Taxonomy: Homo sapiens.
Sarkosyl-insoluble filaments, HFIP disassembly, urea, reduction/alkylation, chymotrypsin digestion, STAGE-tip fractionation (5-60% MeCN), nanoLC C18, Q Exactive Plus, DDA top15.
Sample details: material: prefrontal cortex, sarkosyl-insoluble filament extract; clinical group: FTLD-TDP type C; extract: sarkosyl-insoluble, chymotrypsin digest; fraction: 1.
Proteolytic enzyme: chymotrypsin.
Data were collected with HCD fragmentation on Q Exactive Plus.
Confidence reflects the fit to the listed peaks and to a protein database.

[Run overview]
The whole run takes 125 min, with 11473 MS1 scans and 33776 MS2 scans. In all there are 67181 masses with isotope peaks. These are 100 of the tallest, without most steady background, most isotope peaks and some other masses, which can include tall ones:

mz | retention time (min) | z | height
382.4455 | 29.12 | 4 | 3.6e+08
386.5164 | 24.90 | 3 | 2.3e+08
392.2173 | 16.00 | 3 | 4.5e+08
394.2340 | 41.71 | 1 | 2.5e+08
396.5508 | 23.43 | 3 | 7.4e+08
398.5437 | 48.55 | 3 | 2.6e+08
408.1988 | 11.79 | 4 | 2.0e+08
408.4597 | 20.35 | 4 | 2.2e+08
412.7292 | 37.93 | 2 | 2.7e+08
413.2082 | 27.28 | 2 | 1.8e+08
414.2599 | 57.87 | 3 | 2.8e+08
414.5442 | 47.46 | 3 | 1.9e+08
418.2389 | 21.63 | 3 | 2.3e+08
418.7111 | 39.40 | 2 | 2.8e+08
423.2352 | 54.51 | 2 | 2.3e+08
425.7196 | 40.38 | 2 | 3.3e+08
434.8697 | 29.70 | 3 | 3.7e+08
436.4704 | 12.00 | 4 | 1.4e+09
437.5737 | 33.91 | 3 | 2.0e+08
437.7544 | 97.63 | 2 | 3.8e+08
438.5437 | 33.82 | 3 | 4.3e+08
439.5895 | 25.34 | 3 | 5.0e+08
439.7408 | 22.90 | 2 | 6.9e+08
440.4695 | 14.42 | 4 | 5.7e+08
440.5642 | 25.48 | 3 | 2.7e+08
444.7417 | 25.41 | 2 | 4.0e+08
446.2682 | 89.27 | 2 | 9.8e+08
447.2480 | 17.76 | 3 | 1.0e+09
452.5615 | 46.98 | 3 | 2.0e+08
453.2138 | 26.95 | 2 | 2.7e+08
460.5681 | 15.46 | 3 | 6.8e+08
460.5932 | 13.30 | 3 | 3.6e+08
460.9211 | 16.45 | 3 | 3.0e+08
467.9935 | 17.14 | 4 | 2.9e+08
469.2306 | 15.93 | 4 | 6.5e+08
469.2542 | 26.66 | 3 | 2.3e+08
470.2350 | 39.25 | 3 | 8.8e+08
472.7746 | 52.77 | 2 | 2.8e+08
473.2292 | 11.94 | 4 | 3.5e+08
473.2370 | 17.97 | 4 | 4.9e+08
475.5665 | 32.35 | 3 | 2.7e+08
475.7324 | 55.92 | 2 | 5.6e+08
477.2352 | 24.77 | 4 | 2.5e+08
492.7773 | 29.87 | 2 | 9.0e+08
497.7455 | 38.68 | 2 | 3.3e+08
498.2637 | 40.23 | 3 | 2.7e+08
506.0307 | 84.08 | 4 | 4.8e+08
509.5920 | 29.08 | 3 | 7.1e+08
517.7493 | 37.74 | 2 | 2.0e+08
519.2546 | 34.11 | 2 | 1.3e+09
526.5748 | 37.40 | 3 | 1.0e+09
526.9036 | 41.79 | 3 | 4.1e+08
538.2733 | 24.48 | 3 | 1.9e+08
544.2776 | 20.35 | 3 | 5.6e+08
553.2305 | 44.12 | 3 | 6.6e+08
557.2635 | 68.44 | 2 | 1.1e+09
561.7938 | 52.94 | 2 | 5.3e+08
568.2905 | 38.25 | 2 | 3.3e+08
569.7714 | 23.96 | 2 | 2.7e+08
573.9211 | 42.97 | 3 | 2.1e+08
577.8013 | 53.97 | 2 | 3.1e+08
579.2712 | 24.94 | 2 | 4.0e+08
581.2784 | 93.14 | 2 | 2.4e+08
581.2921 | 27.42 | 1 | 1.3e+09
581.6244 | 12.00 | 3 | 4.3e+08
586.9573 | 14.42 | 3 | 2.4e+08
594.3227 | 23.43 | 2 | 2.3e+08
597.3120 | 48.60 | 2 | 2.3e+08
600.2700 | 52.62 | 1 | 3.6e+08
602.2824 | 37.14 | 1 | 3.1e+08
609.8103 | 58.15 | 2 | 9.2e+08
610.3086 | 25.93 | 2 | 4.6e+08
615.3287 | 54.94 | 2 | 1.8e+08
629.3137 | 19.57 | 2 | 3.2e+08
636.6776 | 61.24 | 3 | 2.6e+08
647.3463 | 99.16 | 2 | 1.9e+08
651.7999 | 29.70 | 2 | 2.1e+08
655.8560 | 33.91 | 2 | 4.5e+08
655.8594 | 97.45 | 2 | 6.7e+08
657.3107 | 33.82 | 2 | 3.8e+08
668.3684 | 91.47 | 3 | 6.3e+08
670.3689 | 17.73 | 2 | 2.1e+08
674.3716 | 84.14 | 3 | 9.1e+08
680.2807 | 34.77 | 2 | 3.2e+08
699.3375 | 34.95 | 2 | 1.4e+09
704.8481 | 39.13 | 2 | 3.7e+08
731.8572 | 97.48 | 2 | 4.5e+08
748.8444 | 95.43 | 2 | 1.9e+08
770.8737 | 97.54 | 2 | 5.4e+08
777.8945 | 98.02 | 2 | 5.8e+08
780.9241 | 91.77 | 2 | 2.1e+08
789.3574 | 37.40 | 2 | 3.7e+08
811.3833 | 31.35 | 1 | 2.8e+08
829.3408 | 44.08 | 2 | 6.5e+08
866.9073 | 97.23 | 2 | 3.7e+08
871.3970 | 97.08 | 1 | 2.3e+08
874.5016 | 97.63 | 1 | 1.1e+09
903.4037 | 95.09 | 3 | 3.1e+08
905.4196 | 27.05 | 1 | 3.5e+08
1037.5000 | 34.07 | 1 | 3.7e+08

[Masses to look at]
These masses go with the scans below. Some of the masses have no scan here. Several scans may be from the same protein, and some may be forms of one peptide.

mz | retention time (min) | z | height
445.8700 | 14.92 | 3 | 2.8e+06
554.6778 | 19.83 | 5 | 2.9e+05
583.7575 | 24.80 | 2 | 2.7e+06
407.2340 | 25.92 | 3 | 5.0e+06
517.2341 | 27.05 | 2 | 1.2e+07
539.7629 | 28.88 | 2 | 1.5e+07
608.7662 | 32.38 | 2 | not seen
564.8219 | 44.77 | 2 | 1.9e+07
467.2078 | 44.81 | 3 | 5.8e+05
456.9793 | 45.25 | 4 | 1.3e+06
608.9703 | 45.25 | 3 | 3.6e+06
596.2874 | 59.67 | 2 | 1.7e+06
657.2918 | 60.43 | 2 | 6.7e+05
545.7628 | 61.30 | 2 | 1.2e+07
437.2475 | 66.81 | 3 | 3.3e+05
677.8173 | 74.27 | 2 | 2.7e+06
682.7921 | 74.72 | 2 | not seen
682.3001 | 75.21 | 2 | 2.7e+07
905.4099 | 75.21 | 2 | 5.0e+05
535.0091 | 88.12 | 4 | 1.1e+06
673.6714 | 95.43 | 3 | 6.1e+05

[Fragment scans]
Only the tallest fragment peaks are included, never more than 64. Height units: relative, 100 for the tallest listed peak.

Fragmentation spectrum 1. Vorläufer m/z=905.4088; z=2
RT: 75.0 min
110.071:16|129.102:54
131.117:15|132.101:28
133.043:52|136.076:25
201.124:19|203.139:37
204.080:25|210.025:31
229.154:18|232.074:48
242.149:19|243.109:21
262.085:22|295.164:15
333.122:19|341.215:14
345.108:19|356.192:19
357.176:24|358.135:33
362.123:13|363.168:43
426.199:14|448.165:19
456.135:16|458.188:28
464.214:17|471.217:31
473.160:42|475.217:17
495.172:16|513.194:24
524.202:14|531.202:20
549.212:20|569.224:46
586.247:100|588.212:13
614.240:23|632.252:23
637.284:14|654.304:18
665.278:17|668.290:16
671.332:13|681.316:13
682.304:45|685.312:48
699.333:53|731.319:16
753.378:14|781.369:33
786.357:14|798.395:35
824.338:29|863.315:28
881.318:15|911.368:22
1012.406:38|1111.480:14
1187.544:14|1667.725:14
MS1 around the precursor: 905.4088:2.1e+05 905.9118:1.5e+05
Interpretation: LDDNQIVTSSGDTTC[Carbamidomethyl]AL (very high, 99%)
Source protein: Guanine nucleotide-binding protein G(I)/G(S)/G(T) subunit beta-1 (GNB1, P62873)
Fragment annotation: 132.101 (y1); 133.043 (immonium C(cam)); 201.124 (a2); 203.139 (y2); 333.122 (internal TC[Carbamidomethyl]A); 341.215 (internal QIV); 356.192 (internal NQI); 358.135 (internal DNQ); 363.168 (y3); 458.188 (b4); 464.214 (y4); 471.217 (internal DNQI); 473.160 (internal DDNQ); 569.224 (b5-NH3); 586.247 (b5); 671.332 (a6); 681.316 (b6-H2O); 682.304 (b6-NH3); 699.333 (b6); 781.369 (b7-NH3); 798.395 (b7); 824.338 (y8); 911.368 (y9); 1012.406 (y10); 1111.480 (y11)

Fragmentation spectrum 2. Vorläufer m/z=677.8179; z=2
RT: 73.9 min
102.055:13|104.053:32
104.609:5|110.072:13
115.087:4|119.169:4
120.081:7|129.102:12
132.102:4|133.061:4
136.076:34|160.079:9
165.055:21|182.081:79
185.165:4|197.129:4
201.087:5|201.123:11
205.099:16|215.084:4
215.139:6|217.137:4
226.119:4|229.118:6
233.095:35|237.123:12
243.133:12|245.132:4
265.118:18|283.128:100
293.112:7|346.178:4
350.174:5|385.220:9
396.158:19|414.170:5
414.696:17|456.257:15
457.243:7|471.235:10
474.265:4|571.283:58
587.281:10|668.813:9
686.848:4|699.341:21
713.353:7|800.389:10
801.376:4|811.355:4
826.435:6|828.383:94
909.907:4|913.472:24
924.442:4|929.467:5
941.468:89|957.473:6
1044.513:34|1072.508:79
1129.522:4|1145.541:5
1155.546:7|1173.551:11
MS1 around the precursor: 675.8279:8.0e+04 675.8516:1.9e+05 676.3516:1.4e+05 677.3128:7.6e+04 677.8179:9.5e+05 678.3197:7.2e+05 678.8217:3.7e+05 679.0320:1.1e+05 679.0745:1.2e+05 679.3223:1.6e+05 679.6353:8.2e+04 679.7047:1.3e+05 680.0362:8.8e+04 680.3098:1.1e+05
Interpretation: DLRADQELMTY (very high, 99%)
Source protein: Guanine nucleotide-binding protein G(I)/G(S)/G(T) subunit beta-1 (GNB1, P62873)
Fragment annotation: 102.055 (immonium E); 104.053 (immonium M); 136.076 (immonium Y); 182.081 (y1); 201.123 (a2); 205.099 (internal MT-CO); 215.084 (internal MT-H2O); 215.139 (internal EL-CO); 217.137 (internal LM-CO); 229.118 (b2); 233.095 (internal MT); 243.133 (internal EL); 245.132 (internal LM); 265.118 (y2-H2O); 283.128 (y2); 346.178 (internal LMT); 350.174 (b6++); 385.220 (b3); 396.158 (y3-H2O); 414.170 (y3); 414.696 (b7++); 456.257 (b4); 471.235 (b8++); 571.283 (b5); 587.281 (b10++); 668.813 (precursor-H2O++); 699.341 (b6); 800.389 (a7); 811.355 (b7-NH3); 828.383 (b7); 913.472 (a8); 924.442 (b8-NH3); 941.468 (b8); 1044.513 (a9); 1072.508 (b9); 1155.546 (b10-H2O); 1173.551 (b10)

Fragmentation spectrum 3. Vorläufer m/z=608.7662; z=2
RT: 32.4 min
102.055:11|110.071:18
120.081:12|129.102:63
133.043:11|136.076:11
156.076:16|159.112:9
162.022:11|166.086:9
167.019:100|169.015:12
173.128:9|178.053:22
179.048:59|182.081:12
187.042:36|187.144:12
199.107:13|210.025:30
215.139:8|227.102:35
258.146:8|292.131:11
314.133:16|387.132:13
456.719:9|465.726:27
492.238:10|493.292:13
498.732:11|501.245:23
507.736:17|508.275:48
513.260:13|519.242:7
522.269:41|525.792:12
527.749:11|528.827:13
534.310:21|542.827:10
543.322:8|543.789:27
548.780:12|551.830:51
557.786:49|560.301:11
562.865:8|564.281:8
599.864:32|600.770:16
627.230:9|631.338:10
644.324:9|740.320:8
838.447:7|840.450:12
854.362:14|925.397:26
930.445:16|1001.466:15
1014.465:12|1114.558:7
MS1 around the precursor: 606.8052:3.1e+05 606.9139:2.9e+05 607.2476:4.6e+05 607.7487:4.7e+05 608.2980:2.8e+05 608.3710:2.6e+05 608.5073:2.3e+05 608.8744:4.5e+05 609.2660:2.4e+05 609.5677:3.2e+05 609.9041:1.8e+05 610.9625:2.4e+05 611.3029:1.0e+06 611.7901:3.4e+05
Interpretation: TGHESDINAIC[Carbamidomethyl] (high, 90%)
Source protein: Guanine nucleotide-binding protein G(I)/G(S)/G(T) subunit beta-1 (GNB1, P62873) (or a close relative)
Fragment annotation: 102.055 (immonium E); 110.071 (immonium H); 133.043 (immonium C(cam)); 179.048 (y1); 292.131 (y2); 627.230 (b6); 740.320 (b7); 854.362 (b8); 925.397 (b9)

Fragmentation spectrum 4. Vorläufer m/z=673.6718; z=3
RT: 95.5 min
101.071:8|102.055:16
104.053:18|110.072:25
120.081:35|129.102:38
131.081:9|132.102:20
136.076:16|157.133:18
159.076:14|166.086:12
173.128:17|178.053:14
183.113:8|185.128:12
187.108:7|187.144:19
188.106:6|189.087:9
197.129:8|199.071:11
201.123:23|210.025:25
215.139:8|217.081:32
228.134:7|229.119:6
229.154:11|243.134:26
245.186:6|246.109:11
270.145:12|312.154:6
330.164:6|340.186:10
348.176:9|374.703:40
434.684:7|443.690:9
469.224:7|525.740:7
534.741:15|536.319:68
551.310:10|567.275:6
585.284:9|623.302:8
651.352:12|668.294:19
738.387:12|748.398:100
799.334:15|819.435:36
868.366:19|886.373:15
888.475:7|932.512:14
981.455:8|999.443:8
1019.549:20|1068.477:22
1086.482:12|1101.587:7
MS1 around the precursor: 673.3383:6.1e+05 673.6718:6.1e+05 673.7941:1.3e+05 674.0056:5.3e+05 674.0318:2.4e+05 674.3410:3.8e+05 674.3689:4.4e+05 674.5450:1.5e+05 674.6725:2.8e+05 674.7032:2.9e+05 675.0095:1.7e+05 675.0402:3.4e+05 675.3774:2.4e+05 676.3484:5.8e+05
Interpretation: TGHTGDVMSLSLAPDTRLF via the M+1 peak (very high, 99%)
Source protein: Guanine nucleotide-binding protein G(I)/G(S)/G(T) subunit beta-1 (GNB1, P62873)
Fragment annotation: 104.053 (immonium M); 110.072 (immonium H); 120.081 (immonium F); 131.081 (a2); 157.133 (internal LA-CO); 159.076 (b2); 166.086 (y1); 173.128 (internal SL-CO); 183.113 (internal SL-H2O); 185.128 (internal LA); 189.087 (internal DT-CO); 199.071 (internal DT-H2O); 201.123 (internal SL); 217.081 (internal DT); 374.703 (y6++); 434.684 (b9-H2O++); 443.690 (b9++); 534.741 (b11-H2O++); 536.319 (y4); 651.352 (y5); 668.294 (b7); 748.398 (y6); 799.334 (b8); 819.435 (y7); 868.366 (b9-H2O); 886.373 (b9); 932.512 (y8); 981.455 (b10-H2O); 999.443 (b10); 1019.549 (y9); 1068.477 (b11-H2O); 1086.482 (b11)

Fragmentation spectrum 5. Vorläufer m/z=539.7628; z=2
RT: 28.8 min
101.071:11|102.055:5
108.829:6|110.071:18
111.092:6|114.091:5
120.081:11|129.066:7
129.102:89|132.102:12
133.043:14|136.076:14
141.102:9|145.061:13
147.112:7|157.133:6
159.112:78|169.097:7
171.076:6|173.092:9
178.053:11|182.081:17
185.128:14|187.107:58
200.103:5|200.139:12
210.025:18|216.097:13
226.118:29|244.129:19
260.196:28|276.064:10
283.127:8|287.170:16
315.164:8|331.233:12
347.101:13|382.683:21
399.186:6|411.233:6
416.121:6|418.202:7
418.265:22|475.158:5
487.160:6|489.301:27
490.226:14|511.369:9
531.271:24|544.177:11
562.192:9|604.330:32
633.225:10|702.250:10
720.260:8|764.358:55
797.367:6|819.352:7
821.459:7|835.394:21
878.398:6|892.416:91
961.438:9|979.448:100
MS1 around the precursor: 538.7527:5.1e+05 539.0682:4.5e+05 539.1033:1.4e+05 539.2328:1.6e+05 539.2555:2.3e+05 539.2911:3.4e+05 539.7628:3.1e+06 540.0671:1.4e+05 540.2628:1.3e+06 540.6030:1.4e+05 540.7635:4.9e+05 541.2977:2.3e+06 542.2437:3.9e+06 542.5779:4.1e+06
Interpretation: VSGAC[Carbamidomethyl]DASAKL (very high, 99%)
Source protein: Guanine nucleotide-binding protein G(I)/G(S)/G(T) subunit beta-1 (GNB1, P62873)
Fragment annotation: 101.071 (internal GA-CO); 114.091 (y1-H2O); 129.066 (internal GA); 132.102 (y1); 133.043 (immonium C(cam)); 145.061 (internal SG); 159.112 (a2); 169.097 (b2-H2O); 187.107 (b2); 200.139 (internal AK); 216.097 (internal SGA); 226.118 (b3-H2O); 244.129 (b3); 260.196 (y2); 276.064 (internal C[Carbamidomethyl]D); 287.170 (a4); 315.164 (b4); 331.233 (y3); 347.101 (internal AC[Carbamidomethyl]D); 382.683 (y7++); 418.202 (y8++); 418.265 (y4); 489.301 (y5); 490.226 (y10++); 604.330 (y6); 764.358 (y7); 835.394 (y8); 892.416 (y9); 961.438 (y10-H2O); 979.448 (y10)

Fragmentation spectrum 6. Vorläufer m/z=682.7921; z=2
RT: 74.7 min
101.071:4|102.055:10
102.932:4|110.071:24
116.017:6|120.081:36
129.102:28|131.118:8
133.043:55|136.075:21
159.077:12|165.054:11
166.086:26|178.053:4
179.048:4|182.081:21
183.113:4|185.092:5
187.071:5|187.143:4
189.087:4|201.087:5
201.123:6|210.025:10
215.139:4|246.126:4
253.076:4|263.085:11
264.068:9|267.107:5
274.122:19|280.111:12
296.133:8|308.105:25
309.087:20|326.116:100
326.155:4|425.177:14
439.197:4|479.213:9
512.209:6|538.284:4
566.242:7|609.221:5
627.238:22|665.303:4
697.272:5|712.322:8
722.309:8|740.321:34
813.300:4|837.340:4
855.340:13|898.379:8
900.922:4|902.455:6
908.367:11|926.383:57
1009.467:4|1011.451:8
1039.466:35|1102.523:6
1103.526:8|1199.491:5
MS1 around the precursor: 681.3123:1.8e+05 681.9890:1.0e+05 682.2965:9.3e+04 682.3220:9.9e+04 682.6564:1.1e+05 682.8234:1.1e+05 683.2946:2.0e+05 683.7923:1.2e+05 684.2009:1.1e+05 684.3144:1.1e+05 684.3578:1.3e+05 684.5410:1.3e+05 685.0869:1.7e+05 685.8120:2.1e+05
Interpretation: TGHESDIN[Deamidated]AIC[Carbamidomethyl]F (very high, 99%)
Source protein: Guanine nucleotide-binding protein G(I)/G(S)/G(T) subunit beta-1 (GNB1, P62873) (or a close relative)
Fragment annotation: 102.055 (immonium E); 110.071 (immonium H); 120.081 (immonium F); 133.043 (immonium C(cam)); 159.077 (b2); 166.086 (y1); 187.071 (internal N[Deamidated]A); 246.126 (internal IC[Carbamidomethyl]-CO); 267.107 (internal HE); 274.122 (internal IC[Carbamidomethyl]); 296.133 (b3); 308.105 (y2-H2O); 326.116 (y2); 425.177 (b4); 439.197 (y3); 512.209 (b5); 609.221 (b6-H2O); 627.238 (b6); 712.322 (a7); 722.309 (b7-H2O); 740.321 (b7); 837.340 (b8-H2O); 855.340 (b8); 908.367 (b9-H2O); 926.383 (b9); 1039.466 (b10); 1199.491 (b11)

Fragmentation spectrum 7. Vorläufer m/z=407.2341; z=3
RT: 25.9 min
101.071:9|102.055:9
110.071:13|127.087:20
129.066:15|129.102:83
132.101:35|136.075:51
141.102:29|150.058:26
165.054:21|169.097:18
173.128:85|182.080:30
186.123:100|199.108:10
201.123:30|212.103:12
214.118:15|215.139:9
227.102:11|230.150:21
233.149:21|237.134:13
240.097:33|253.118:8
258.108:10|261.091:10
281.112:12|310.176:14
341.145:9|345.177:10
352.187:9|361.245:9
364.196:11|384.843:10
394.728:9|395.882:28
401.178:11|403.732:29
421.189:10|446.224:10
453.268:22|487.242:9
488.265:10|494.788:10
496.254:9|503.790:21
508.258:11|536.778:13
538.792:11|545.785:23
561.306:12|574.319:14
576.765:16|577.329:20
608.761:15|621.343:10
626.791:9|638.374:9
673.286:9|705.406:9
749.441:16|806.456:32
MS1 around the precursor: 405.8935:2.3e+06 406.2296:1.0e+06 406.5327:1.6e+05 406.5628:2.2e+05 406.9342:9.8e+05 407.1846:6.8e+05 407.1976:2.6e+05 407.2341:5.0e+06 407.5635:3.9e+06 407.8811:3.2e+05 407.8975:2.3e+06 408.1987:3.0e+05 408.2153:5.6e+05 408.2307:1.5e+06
Interpretation: NVTVTKTDKTL (very high, 99%)
Source protein: Profilin-1 (PFN1, P07737)
Fragment annotation: 132.101 (y1); 186.123 (a2); 214.118 (b2); 215.139 (y2-H2O); 233.149 (y2); 345.177 (internal KTD); 361.245 (y3); 394.728 (y7-H2O++); 403.732 (y7++); 446.224 (internal TKTD); 453.268 (y8++); 494.788 (y9-H2O++); 503.790 (y9++); 705.406 (y6); 806.456 (y7)

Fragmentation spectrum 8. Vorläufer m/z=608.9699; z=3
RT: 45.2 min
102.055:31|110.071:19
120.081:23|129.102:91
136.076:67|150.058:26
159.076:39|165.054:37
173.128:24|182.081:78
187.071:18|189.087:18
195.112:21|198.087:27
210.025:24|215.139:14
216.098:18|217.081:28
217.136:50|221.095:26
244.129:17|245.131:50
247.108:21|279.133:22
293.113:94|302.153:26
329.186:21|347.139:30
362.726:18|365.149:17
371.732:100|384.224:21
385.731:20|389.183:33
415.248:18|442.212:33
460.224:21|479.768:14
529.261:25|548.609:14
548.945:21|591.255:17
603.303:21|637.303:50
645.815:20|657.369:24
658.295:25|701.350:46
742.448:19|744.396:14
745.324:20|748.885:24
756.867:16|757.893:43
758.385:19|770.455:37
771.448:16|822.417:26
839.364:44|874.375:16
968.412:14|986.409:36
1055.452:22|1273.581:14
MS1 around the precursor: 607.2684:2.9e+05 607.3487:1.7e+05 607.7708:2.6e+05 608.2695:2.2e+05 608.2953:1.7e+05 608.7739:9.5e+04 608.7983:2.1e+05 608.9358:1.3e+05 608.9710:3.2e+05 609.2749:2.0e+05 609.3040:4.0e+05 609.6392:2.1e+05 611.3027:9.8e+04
Interpretation: GEKRVSISEGDDKIEY (very high, 99%)
Source protein: rRNA 2'-O-methyltransferase fibrillarin (FBL, P22087)
Fragment annotation: 102.055 (immonium E); 136.076 (immonium Y); 159.076 (a2); 182.081 (y1); 187.071 (b2); 293.113 (y2-H2O); 329.186 (b6++); 385.731 (b7++); 603.303 (precursor-NH3+++); 637.303 (b12++); 657.369 (b6); 701.350 (b13++); 748.885 (b14-H2O++); 757.893 (b14++); 770.455 (b7); 822.417 (b15++); 839.364 (y7); 968.412 (y8); 1055.452 (y9); 1273.581 (b12)

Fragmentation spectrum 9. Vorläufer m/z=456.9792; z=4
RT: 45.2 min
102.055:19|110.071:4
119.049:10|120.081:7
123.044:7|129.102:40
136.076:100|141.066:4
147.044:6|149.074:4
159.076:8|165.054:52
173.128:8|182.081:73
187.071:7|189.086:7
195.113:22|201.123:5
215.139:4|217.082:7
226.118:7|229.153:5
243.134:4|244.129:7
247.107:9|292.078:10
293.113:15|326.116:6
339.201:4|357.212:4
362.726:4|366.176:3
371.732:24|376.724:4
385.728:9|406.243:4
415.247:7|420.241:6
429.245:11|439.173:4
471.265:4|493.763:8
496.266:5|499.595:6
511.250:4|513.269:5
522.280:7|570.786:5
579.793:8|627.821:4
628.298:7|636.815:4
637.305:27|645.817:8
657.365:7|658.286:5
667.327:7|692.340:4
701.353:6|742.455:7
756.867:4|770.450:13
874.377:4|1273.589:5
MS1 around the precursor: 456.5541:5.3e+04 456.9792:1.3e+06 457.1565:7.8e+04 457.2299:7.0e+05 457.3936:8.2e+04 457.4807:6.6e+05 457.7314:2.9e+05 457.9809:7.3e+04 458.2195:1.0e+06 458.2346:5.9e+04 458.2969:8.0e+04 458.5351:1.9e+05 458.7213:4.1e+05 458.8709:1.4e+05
The same neutral mass as scan 8, in a different charge state and at about the same time. Recurring here: scan 8's b2, b6, b7, b7++, b12, b12++, b13++ and y1.
Interpretation: GEKRVSISEGDDKIEY (very high, 99%)
Source protein: rRNA 2'-O-methyltransferase fibrillarin (FBL, P22087)
Fragment annotation: 102.055 (immonium E); 136.076 (immonium Y); 159.076 (a2); 173.128 (internal SI-CO); 182.081 (y1); 187.071 (b2); 189.086 (internal SE-CO); 201.123 (internal SI); 215.139 (internal IE-CO); 217.082 (internal SE); 243.134 (internal IE); 244.129 (internal DK); 293.113 (y2-H2O); 357.212 (internal DKI); 376.724 (b7-H2O++); 385.728 (b7++); 420.241 (b8-H2O++); 429.245 (b8++); 471.265 (b4); 493.763 (b9++); 513.269 (b10-H2O++); 522.280 (b10++); 570.786 (b11-H2O++); 579.793 (b11++); 628.298 (y11++); 637.305 (b12++); 657.365 (b6); 667.327 (y5); 692.340 (b13-H2O++); 701.353 (b13++); 742.455 (a7); 770.450 (b7); 1273.589 (b12)

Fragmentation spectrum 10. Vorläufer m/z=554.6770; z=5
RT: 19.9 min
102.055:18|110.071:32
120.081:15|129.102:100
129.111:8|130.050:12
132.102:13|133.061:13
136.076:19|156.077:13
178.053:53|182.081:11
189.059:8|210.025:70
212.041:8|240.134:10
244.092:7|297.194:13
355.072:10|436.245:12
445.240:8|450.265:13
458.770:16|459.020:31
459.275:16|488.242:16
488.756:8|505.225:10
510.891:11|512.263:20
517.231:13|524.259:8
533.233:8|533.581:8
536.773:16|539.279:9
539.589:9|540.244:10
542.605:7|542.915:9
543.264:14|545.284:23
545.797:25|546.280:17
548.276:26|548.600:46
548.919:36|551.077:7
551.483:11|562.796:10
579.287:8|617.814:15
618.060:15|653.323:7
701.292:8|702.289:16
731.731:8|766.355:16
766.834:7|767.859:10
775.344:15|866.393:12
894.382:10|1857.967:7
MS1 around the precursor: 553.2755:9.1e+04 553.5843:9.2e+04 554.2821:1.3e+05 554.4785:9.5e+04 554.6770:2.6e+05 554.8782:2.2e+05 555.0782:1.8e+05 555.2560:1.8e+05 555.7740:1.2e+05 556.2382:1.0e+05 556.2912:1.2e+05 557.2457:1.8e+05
Interpretation: no confident match

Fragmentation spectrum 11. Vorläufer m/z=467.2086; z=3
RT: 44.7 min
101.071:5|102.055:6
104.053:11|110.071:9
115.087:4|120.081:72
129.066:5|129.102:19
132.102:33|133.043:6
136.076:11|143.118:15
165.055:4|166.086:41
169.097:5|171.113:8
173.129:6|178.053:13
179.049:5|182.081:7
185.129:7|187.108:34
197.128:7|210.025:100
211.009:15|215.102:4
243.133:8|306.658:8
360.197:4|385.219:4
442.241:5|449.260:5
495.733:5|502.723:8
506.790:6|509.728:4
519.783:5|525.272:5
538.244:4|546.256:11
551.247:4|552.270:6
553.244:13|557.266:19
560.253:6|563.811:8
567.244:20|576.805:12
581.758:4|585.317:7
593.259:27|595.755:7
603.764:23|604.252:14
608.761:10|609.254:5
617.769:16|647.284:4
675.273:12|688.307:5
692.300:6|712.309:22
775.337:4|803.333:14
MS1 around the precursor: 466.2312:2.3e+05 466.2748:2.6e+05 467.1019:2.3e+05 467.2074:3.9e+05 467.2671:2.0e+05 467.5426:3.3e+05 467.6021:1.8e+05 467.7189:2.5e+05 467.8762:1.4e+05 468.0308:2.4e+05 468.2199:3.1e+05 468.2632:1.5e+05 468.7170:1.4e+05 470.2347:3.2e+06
Interpretation: DVREGMC[Carbamidomethyl]RQ[Deamidated]TF (very high, 99%)
Source protein: Guanine nucleotide-binding protein G(I)/G(S)/G(T) subunit beta-1 (GNB1, P62873)
Fragment annotation: 102.055 (immonium E); 104.053 (immonium M); 120.081 (immonium F); 133.043 (immonium C(cam)); 166.086 (y1); 187.108 (a2); 215.102 (b2); 385.219 (internal VRE); 442.241 (internal VREG); 502.723 (b8++); 557.266 (b5); 567.244 (b9++); 593.259 (y9++); 608.761 (b10-H2O++); 609.254 (b10-NH3++); 617.769 (b10++); 688.307 (b6); 712.309 (y5)

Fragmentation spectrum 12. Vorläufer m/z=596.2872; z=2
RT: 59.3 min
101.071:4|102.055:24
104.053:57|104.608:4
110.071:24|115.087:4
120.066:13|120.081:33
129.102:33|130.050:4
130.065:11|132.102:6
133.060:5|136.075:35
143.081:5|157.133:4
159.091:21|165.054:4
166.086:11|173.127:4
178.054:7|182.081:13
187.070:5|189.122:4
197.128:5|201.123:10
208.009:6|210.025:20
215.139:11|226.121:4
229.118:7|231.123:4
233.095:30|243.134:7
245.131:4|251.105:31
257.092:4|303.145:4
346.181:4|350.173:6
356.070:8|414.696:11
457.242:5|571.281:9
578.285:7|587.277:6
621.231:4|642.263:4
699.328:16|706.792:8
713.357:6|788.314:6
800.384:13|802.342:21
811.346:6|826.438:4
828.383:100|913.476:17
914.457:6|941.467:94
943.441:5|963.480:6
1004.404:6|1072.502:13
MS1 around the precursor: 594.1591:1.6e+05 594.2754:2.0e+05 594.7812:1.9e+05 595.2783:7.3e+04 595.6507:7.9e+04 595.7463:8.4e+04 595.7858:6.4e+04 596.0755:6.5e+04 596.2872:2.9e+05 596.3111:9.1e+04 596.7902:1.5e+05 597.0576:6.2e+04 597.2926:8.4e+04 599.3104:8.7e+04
Relative to scan 2, the neutral mass is about 163.06 Da lighter. Recurring here: scan 2's b2, b5, b6++, b7, b7++, b8 and b9. Shifted by that mass: scan 2's y2 to 120.066 (y1 here), y3 to 251.105 (y2 here).
Interpretation: DLRADQELMT (very high, 99%)
Source protein: Guanine nucleotide-binding protein G(I)/G(S)/G(T) subunit beta-1 (GNB1, P62873)
Fragment annotation: 101.071 (immonium Q); 102.055 (y1-H2O); 104.053 (immonium M); 120.066 (y1); 187.070 (internal AD); 201.123 (a2); 215.139 (internal EL-CO); 229.118 (b2); 233.095 (y2-H2O); 243.134 (internal EL); 245.131 (internal LM); 251.105 (y2); 346.181 (y3-H2O); 350.173 (b6++); 414.696 (b7++); 571.281 (b5); 587.277 (precursor-H2O++); 800.384 (a7); 811.346 (b7-NH3); 828.383 (b7); 913.476 (a8); 941.467 (b8); 1072.502 (b9)

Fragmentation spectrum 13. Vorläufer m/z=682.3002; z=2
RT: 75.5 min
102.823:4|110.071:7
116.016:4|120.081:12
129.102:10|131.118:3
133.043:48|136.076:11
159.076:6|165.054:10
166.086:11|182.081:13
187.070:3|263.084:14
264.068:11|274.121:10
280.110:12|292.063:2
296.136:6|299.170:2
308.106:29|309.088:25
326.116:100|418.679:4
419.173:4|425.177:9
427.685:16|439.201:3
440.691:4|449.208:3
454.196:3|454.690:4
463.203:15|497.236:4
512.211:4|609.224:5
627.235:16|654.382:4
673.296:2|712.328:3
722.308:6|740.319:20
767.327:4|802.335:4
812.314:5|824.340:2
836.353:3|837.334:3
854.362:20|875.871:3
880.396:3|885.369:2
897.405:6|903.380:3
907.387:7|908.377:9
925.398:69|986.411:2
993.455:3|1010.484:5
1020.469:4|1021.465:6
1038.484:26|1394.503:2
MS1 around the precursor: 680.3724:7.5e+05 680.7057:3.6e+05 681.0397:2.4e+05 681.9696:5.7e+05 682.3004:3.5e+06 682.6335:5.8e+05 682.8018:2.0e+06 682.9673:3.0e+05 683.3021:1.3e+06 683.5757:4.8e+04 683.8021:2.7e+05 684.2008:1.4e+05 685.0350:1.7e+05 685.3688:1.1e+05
Relative to scan 6, the neutral mass is about 0.98 Da lighter. Shared peaks include scan 6's b3, b4, b5, b6, b7, y1, y2 and y3. Shifted by that mass: that scan's b8 to 854.362, b9 to 925.398, b10 to 1038.484.
Interpretation: TGHESDINAIC[Carbamidomethyl]F (very high, 99%)
Source protein: Guanine nucleotide-binding protein G(I)/G(S)/G(T) subunit beta-1 (GNB1, P62873) (or a close relative)
Fragment annotation: 110.071 (immonium H); 120.081 (immonium F); 133.043 (immonium C(cam)); 159.076 (b2); 166.086 (y1); 274.121 (internal IC[Carbamidomethyl]); 296.136 (b3); 299.170 (internal INA); 308.106 (y2-H2O); 326.116 (y2); 418.679 (b8-H2O++); 419.173 (b8-NH3++); 425.177 (b4); 427.685 (b8++); 439.201 (y3); 454.196 (b9-H2O++); 454.690 (b9-NH3++); 463.203 (b9++); 512.211 (b5); 609.224 (b6-H2O); 627.235 (b6); 673.296 (precursor-H2O++); 712.328 (a7); 722.308 (b7-H2O); 740.319 (b7); 836.353 (b8-H2O); 837.334 (b8-NH3); 854.362 (b8); 897.405 (a9); 907.387 (b9-H2O); 908.377 (b9-NH3); 925.398 (b9); 1010.484 (a10); 1020.469 (b10-H2O); 1021.465 (b10-NH3); 1038.484 (b10)

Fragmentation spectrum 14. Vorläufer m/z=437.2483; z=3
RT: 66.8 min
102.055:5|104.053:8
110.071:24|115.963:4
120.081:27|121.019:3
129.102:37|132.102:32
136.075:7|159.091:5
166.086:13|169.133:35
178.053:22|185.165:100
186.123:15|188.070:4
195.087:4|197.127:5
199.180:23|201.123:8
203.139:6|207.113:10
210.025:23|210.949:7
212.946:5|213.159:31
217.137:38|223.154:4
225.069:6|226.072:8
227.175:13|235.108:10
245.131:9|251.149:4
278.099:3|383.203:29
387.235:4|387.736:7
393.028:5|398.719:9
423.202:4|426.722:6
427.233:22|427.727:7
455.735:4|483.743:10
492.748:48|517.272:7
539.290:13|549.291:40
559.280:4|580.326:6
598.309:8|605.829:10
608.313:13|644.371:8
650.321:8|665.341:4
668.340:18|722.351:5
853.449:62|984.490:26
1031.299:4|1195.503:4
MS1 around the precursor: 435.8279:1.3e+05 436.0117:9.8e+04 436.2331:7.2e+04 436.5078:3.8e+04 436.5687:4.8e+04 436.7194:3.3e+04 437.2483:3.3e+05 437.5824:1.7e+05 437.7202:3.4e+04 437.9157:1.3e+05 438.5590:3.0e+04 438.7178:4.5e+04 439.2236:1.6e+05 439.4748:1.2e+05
Interpretation: VLLMGKEGVHGGL (very high, 99%)
Source protein: Profilin-1 (PFN1, P07737)
Fragment annotation: 102.055 (immonium E); 104.053 (immonium M); 110.071 (immonium H); 132.102 (y1); 185.165 (a2); 186.123 (internal GK); 195.087 (internal HG); 199.180 (internal LL-CO); 213.159 (b2); 217.137 (internal LM-CO); 227.175 (internal LL); 245.131 (internal LM); 383.203 (y4); 398.719 (y8++); 427.233 (y9++); 483.743 (y10-H2O++); 492.748 (y10++); 539.290 (y6); 549.291 (y11++); 605.829 (y12++); 650.321 (y7-H2O); 668.340 (y7); 853.449 (y9); 984.490 (y10)

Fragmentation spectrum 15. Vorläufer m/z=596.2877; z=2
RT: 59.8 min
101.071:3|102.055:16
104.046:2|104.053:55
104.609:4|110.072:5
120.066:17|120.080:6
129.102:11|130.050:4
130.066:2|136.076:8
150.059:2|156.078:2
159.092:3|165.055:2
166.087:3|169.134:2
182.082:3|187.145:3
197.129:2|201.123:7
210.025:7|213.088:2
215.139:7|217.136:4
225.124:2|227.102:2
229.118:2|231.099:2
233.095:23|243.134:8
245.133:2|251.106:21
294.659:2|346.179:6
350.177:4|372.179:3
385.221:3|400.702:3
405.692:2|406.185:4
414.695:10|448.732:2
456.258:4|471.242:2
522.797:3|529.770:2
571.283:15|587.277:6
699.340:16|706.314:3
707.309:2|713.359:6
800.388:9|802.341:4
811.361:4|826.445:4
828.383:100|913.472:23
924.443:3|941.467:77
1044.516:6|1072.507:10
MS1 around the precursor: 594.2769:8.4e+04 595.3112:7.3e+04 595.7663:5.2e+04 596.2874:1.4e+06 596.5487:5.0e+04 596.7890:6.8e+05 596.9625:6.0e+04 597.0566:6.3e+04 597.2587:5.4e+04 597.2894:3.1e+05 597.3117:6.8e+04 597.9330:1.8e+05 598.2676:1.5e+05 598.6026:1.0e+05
The same precursor as scan 12. The peaks in common include that scan's b5, b6++, b7, b7++, b8, b9, y1 and y2.
Interpretation: DLRADQELMT (very high, 99%)
Source protein: Guanine nucleotide-binding protein G(I)/G(S)/G(T) subunit beta-1 (GNB1, P62873)
Fragment annotation: 101.071 (immonium Q); 102.055 (y1-H2O); 104.053 (immonium M); 120.066 (y1); 201.123 (a2); 215.139 (internal EL-CO); 217.136 (internal LM-CO); 225.124 (internal EL-H2O); 229.118 (b2); 233.095 (y2-H2O); 243.134 (internal EL); 245.133 (internal LM); 251.106 (y2); 346.179 (y3-H2O); 350.177 (b6++); 385.221 (b3); 405.692 (b7-H2O++); 406.185 (b7-NH3++); 414.695 (b7++); 456.258 (b4); 471.242 (b8++); 529.770 (y9-H2O++); 571.283 (b5); 587.277 (precursor-H2O++); 699.340 (b6); 800.388 (a7); 811.361 (b7-NH3); 828.383 (b7); 913.472 (a8); 924.443 (b8-NH3); 941.467 (b8); 1044.516 (a9); 1072.507 (b9)

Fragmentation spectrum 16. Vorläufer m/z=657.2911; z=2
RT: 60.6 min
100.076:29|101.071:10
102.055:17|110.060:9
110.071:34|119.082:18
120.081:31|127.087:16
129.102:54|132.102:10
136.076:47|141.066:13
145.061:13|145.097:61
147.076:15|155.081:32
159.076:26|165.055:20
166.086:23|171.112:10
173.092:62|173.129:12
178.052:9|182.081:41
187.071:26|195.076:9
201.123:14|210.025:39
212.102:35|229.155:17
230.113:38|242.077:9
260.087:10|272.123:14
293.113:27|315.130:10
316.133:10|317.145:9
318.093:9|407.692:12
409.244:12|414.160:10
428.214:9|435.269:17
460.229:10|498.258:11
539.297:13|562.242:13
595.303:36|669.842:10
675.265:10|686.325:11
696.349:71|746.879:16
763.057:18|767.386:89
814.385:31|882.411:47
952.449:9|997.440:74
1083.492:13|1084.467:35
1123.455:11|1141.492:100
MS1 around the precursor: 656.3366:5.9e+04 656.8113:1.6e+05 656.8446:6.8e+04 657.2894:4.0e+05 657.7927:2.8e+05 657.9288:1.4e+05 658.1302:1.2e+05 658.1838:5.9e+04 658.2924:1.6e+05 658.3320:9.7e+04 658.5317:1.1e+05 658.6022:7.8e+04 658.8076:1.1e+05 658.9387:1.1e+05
Interpretation: ATGSDDATC[Carbamidomethyl]RLF (very high, 99%)
Source protein: Guanine nucleotide-binding protein G(I)/G(S)/G(T) subunit beta-1 (GNB1, P62873) (or a close relative)
Fragment annotation: 120.081 (immonium F); 141.066 (internal TG-H2O); 145.061 (internal GS); 145.097 (a2); 155.081 (b2-H2O); 159.076 (internal TG); 166.086 (y1); 173.092 (b2); 187.071 (internal DA); 212.102 (b3-H2O); 230.113 (b3); 242.077 (internal GSD-H2O); 260.087 (internal GSD); 317.145 (b4); 318.093 (internal SDD); 414.160 (b5-H2O); 435.269 (y3); 562.242 (y10-H2O++); 595.303 (y4); 696.349 (y5); 767.386 (y6); 882.411 (y7); 997.440 (y8); 1084.467 (y9); 1141.492 (y10)

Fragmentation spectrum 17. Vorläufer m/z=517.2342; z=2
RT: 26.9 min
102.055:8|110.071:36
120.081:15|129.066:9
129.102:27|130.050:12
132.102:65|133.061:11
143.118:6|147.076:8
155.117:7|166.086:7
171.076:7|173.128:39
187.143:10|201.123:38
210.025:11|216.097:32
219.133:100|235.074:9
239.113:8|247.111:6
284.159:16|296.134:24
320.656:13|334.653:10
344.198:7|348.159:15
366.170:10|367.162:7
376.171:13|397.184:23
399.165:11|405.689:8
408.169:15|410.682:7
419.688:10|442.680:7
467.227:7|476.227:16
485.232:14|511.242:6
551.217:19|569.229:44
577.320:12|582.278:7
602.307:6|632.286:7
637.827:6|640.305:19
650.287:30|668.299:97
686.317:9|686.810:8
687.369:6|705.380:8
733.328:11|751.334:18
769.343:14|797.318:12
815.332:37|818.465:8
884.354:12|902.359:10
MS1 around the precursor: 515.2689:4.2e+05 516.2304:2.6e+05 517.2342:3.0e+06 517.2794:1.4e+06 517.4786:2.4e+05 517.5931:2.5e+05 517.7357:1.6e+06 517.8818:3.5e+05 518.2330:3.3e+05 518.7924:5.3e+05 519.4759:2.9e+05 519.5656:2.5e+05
Interpretation: TGHTGDVM[Oxidation]SL (very high, 99%)
Source protein: Guanine nucleotide-binding protein G(I)/G(S)/G(T) subunit beta-1 (GNB1, P62873)
Fragment annotation: 110.071 (immonium H); 132.102 (y1); 201.123 (y2-H2O); 219.133 (y2); 235.074 (internal M[Oxidation]S); 239.113 (internal HT); 247.111 (internal VM[Oxidation]); 296.134 (b3); 334.653 (b7++); 348.159 (y3-H2O); 366.170 (y3); 397.184 (b4); 399.165 (b8-H2O++); 408.169 (b8++); 442.680 (b9-H2O++); 485.232 (precursor-CH4SO++); 551.217 (b6-H2O); 569.229 (b6); 640.305 (a7); 650.287 (b7-H2O); 668.299 (b7); 751.334 (b8-CH4SO); 797.318 (b8-H2O); 815.332 (b8); 884.354 (b9-H2O); 902.359 (b9)

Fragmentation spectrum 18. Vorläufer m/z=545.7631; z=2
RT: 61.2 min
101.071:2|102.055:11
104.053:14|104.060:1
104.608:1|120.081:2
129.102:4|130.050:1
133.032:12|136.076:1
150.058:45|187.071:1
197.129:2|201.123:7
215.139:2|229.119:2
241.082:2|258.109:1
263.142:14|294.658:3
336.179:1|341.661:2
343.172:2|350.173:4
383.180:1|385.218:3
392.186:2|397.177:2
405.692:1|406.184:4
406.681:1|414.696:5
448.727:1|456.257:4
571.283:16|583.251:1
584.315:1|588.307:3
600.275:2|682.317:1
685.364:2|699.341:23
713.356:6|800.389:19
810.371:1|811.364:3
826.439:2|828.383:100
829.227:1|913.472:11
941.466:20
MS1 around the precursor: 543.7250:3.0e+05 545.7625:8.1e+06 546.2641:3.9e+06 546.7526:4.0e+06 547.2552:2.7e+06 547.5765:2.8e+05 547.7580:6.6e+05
Against scan 12, this peptide measures about 101.05 Da lighter. Shared peaks include scan 12's b2, b5, b6++, b7, b7++ and b8. Moved by the same mass: scan 12's y2 to 150.058 (y1 here).
Interpretation: DLRADQELM (very high, 99%)
Source protein: Guanine nucleotide-binding protein G(I)/G(S)/G(T) subunit beta-1 (GNB1, P62873)
Fragment annotation: 101.071 (immonium Q); 102.055 (immonium E); 104.053 (immonium M); 150.058 (y1); 187.071 (internal AD); 201.123 (a2); 229.119 (b2); 258.109 (internal QE); 263.142 (y2); 341.661 (b6-NH3++); 343.172 (internal RAD); 350.173 (b6++); 385.218 (b3); 392.186 (y3); 405.692 (b7-H2O++); 406.184 (b7-NH3++); 414.696 (b7++); 456.257 (b4); 571.283 (b5); 682.317 (b6-NH3); 699.341 (b6); 800.389 (a7); 810.371 (b7-H2O); 811.364 (b7-NH3); 828.383 (b7); 913.472 (a8); 941.466 (b8)

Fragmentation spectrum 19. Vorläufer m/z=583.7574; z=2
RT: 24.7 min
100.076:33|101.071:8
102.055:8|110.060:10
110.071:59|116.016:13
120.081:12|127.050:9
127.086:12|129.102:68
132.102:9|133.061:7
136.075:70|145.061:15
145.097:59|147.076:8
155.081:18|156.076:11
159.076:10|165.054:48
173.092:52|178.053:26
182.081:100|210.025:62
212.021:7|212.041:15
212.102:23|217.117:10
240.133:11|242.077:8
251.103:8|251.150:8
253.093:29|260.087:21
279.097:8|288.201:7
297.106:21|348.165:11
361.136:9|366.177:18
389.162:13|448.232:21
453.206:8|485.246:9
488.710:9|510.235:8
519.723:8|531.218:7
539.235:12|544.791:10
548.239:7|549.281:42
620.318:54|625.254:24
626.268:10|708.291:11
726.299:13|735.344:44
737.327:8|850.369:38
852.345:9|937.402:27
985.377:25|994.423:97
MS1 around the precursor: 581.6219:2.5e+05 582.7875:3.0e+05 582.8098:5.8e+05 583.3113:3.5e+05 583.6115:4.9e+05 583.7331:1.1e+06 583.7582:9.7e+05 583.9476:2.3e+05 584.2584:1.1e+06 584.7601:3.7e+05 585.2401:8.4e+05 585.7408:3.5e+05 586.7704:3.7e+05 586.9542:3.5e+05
Relative to scan 16, this peptide measures about 147.07 Da lighter. Shared peaks include that scan's b2. Moved by the same mass: that scan's y3 to 288.201 (y2 here), y4 to 448.232 (y3 here), y5 to 549.281 (y4 here), y6 to 620.318 (y5 here), y7 to 735.344 (y6 here).
Interpretation: ATGSDDATC[Carbamidomethyl]RL (very high, 99%)
Source protein: Guanine nucleotide-binding protein G(I)/G(S)/G(T) subunit beta-1 (GNB1, P62873) (or a close relative)
Fragment annotation: 132.102 (y1); 145.097 (a2); 155.081 (b2-H2O); 173.092 (b2); 212.102 (b3-H2O); 242.077 (internal GSD-H2O); 260.087 (internal GSD); 288.201 (y2); 361.136 (internal TGSD); 448.232 (y3); 488.710 (y9-H2O++); 539.235 (y10-H2O++); 548.239 (y10++); 549.281 (y4); 620.318 (y5); 735.344 (y6); 850.369 (y7); 937.402 (y8); 994.423 (y9)
Likely also present: HDISGDTSGDY (2+), giving 182.081 (y1); 253.093 (b2); 297.106 (y2); 366.177 (b3); 453.206 (b4); 625.254 (b6); 726.299 (b7); 985.377 (b10)

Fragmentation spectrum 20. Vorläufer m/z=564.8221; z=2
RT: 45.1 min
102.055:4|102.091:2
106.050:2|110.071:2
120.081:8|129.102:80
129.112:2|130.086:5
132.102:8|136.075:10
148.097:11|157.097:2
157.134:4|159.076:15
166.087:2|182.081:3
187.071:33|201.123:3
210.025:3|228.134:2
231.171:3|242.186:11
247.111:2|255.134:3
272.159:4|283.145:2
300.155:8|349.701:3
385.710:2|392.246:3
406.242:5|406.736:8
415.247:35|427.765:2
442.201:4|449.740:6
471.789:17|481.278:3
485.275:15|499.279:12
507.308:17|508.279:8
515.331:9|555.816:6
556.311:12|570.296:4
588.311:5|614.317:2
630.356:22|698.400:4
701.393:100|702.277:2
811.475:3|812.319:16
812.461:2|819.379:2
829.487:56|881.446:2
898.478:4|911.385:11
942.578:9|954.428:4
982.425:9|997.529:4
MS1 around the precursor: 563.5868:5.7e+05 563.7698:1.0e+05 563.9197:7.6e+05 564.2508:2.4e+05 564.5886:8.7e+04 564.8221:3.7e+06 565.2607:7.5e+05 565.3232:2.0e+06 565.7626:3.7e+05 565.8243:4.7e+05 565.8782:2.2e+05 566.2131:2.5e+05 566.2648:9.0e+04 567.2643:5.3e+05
Interpretation: DALKADRAGVL (very high, 99%)
Source protein: Guanine nucleotide-binding protein G(I)/G(S)/G(T) subunit beta-1 (GNB1, P62873)
Fragment annotation: 129.102 (internal GV-CO); 129.112 (immonium R); 132.102 (y1); 157.097 (internal GV); 159.076 (a2); 187.071 (b2); 228.134 (internal AGV); 231.171 (y2); 242.186 (internal LK); 272.159 (a3); 300.155 (b3); 385.710 (b7++); 406.242 (y8-H2O++); 406.736 (y8-NH3++); 415.247 (y8++); 449.740 (b9++); 471.789 (y9++); 481.278 (b5-H2O); 507.308 (y10++); 515.331 (y5); 555.816 (precursor-H2O++); 556.311 (precursor-NH3++); 614.317 (b6); 630.356 (y6); 701.393 (y7); 811.475 (y8-H2O); 812.461 (y8-NH3); 829.487 (y8); 881.446 (b9-NH3); 898.478 (b9); 942.578 (y9)

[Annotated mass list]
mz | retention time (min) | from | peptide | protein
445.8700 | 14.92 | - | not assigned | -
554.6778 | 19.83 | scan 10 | not assigned | -
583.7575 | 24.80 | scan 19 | ATGSDDATC[Carbamidomethyl]RL | GNB1 (or a close relative)
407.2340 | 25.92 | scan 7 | NVTVTKTDKTL | PFN1
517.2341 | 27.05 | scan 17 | TGHTGDVM[Oxidation]SL | GNB1
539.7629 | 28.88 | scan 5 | VSGAC[Carbamidomethyl]DASAKL | GNB1
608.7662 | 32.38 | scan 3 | TGHESDINAIC[Carbamidomethyl] | GNB1 (or a close relative)
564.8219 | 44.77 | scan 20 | DALKADRAGVL | GNB1
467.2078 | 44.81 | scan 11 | DVREGMC[Carbamidomethyl]RQ[Deamidated]TF | GNB1
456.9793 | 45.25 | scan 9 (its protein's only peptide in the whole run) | GEKRVSISEGDDKIEY | FBL (rests on one peptide)
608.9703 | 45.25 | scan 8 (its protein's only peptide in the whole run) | GEKRVSISEGDDKIEY | FBL (rests on one peptide)
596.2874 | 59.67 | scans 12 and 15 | DLRADQELMT | GNB1
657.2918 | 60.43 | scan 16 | ATGSDDATC[Carbamidomethyl]RLF | GNB1 (or a close relative)
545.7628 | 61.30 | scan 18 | DLRADQELM | GNB1
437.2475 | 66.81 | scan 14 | VLLMGKEGVHGGL | PFN1
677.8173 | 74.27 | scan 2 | DLRADQELMTY | GNB1
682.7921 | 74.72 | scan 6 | TGHESDIN[Deamidated]AIC[Carbamidomethyl]F | GNB1 (or a close relative)
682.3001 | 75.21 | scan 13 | TGHESDINAIC[Carbamidomethyl]F | GNB1 (or a close relative)
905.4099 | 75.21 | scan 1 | LDDNQIVTSSGDTTC[Carbamidomethyl]AL | GNB1
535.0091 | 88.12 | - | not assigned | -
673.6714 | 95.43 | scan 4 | TGHTGDVMSLSLAPDTRLF via the M+1 peak | GNB1

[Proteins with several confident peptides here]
- Scans 1, 2, 3, 4, 5, 6, 11, 12, 13, 15, 16, 17, 18, 19 and 20: 13 peptides of Guanine nucleotide-binding protein G(I)/G(S)/G(T) subunit beta-1 (GNB1, P62873). These scans cover residues 152-168, 181-210, 212-234, 242-264 and 298-308 of its 340 residues. 4 of the peptides could also come from a close relative.
- Scans 7 and 14: 2 peptides of Profilin-1 (PFN1, P07737). These scans cover residues 100-123 of its 140 residues.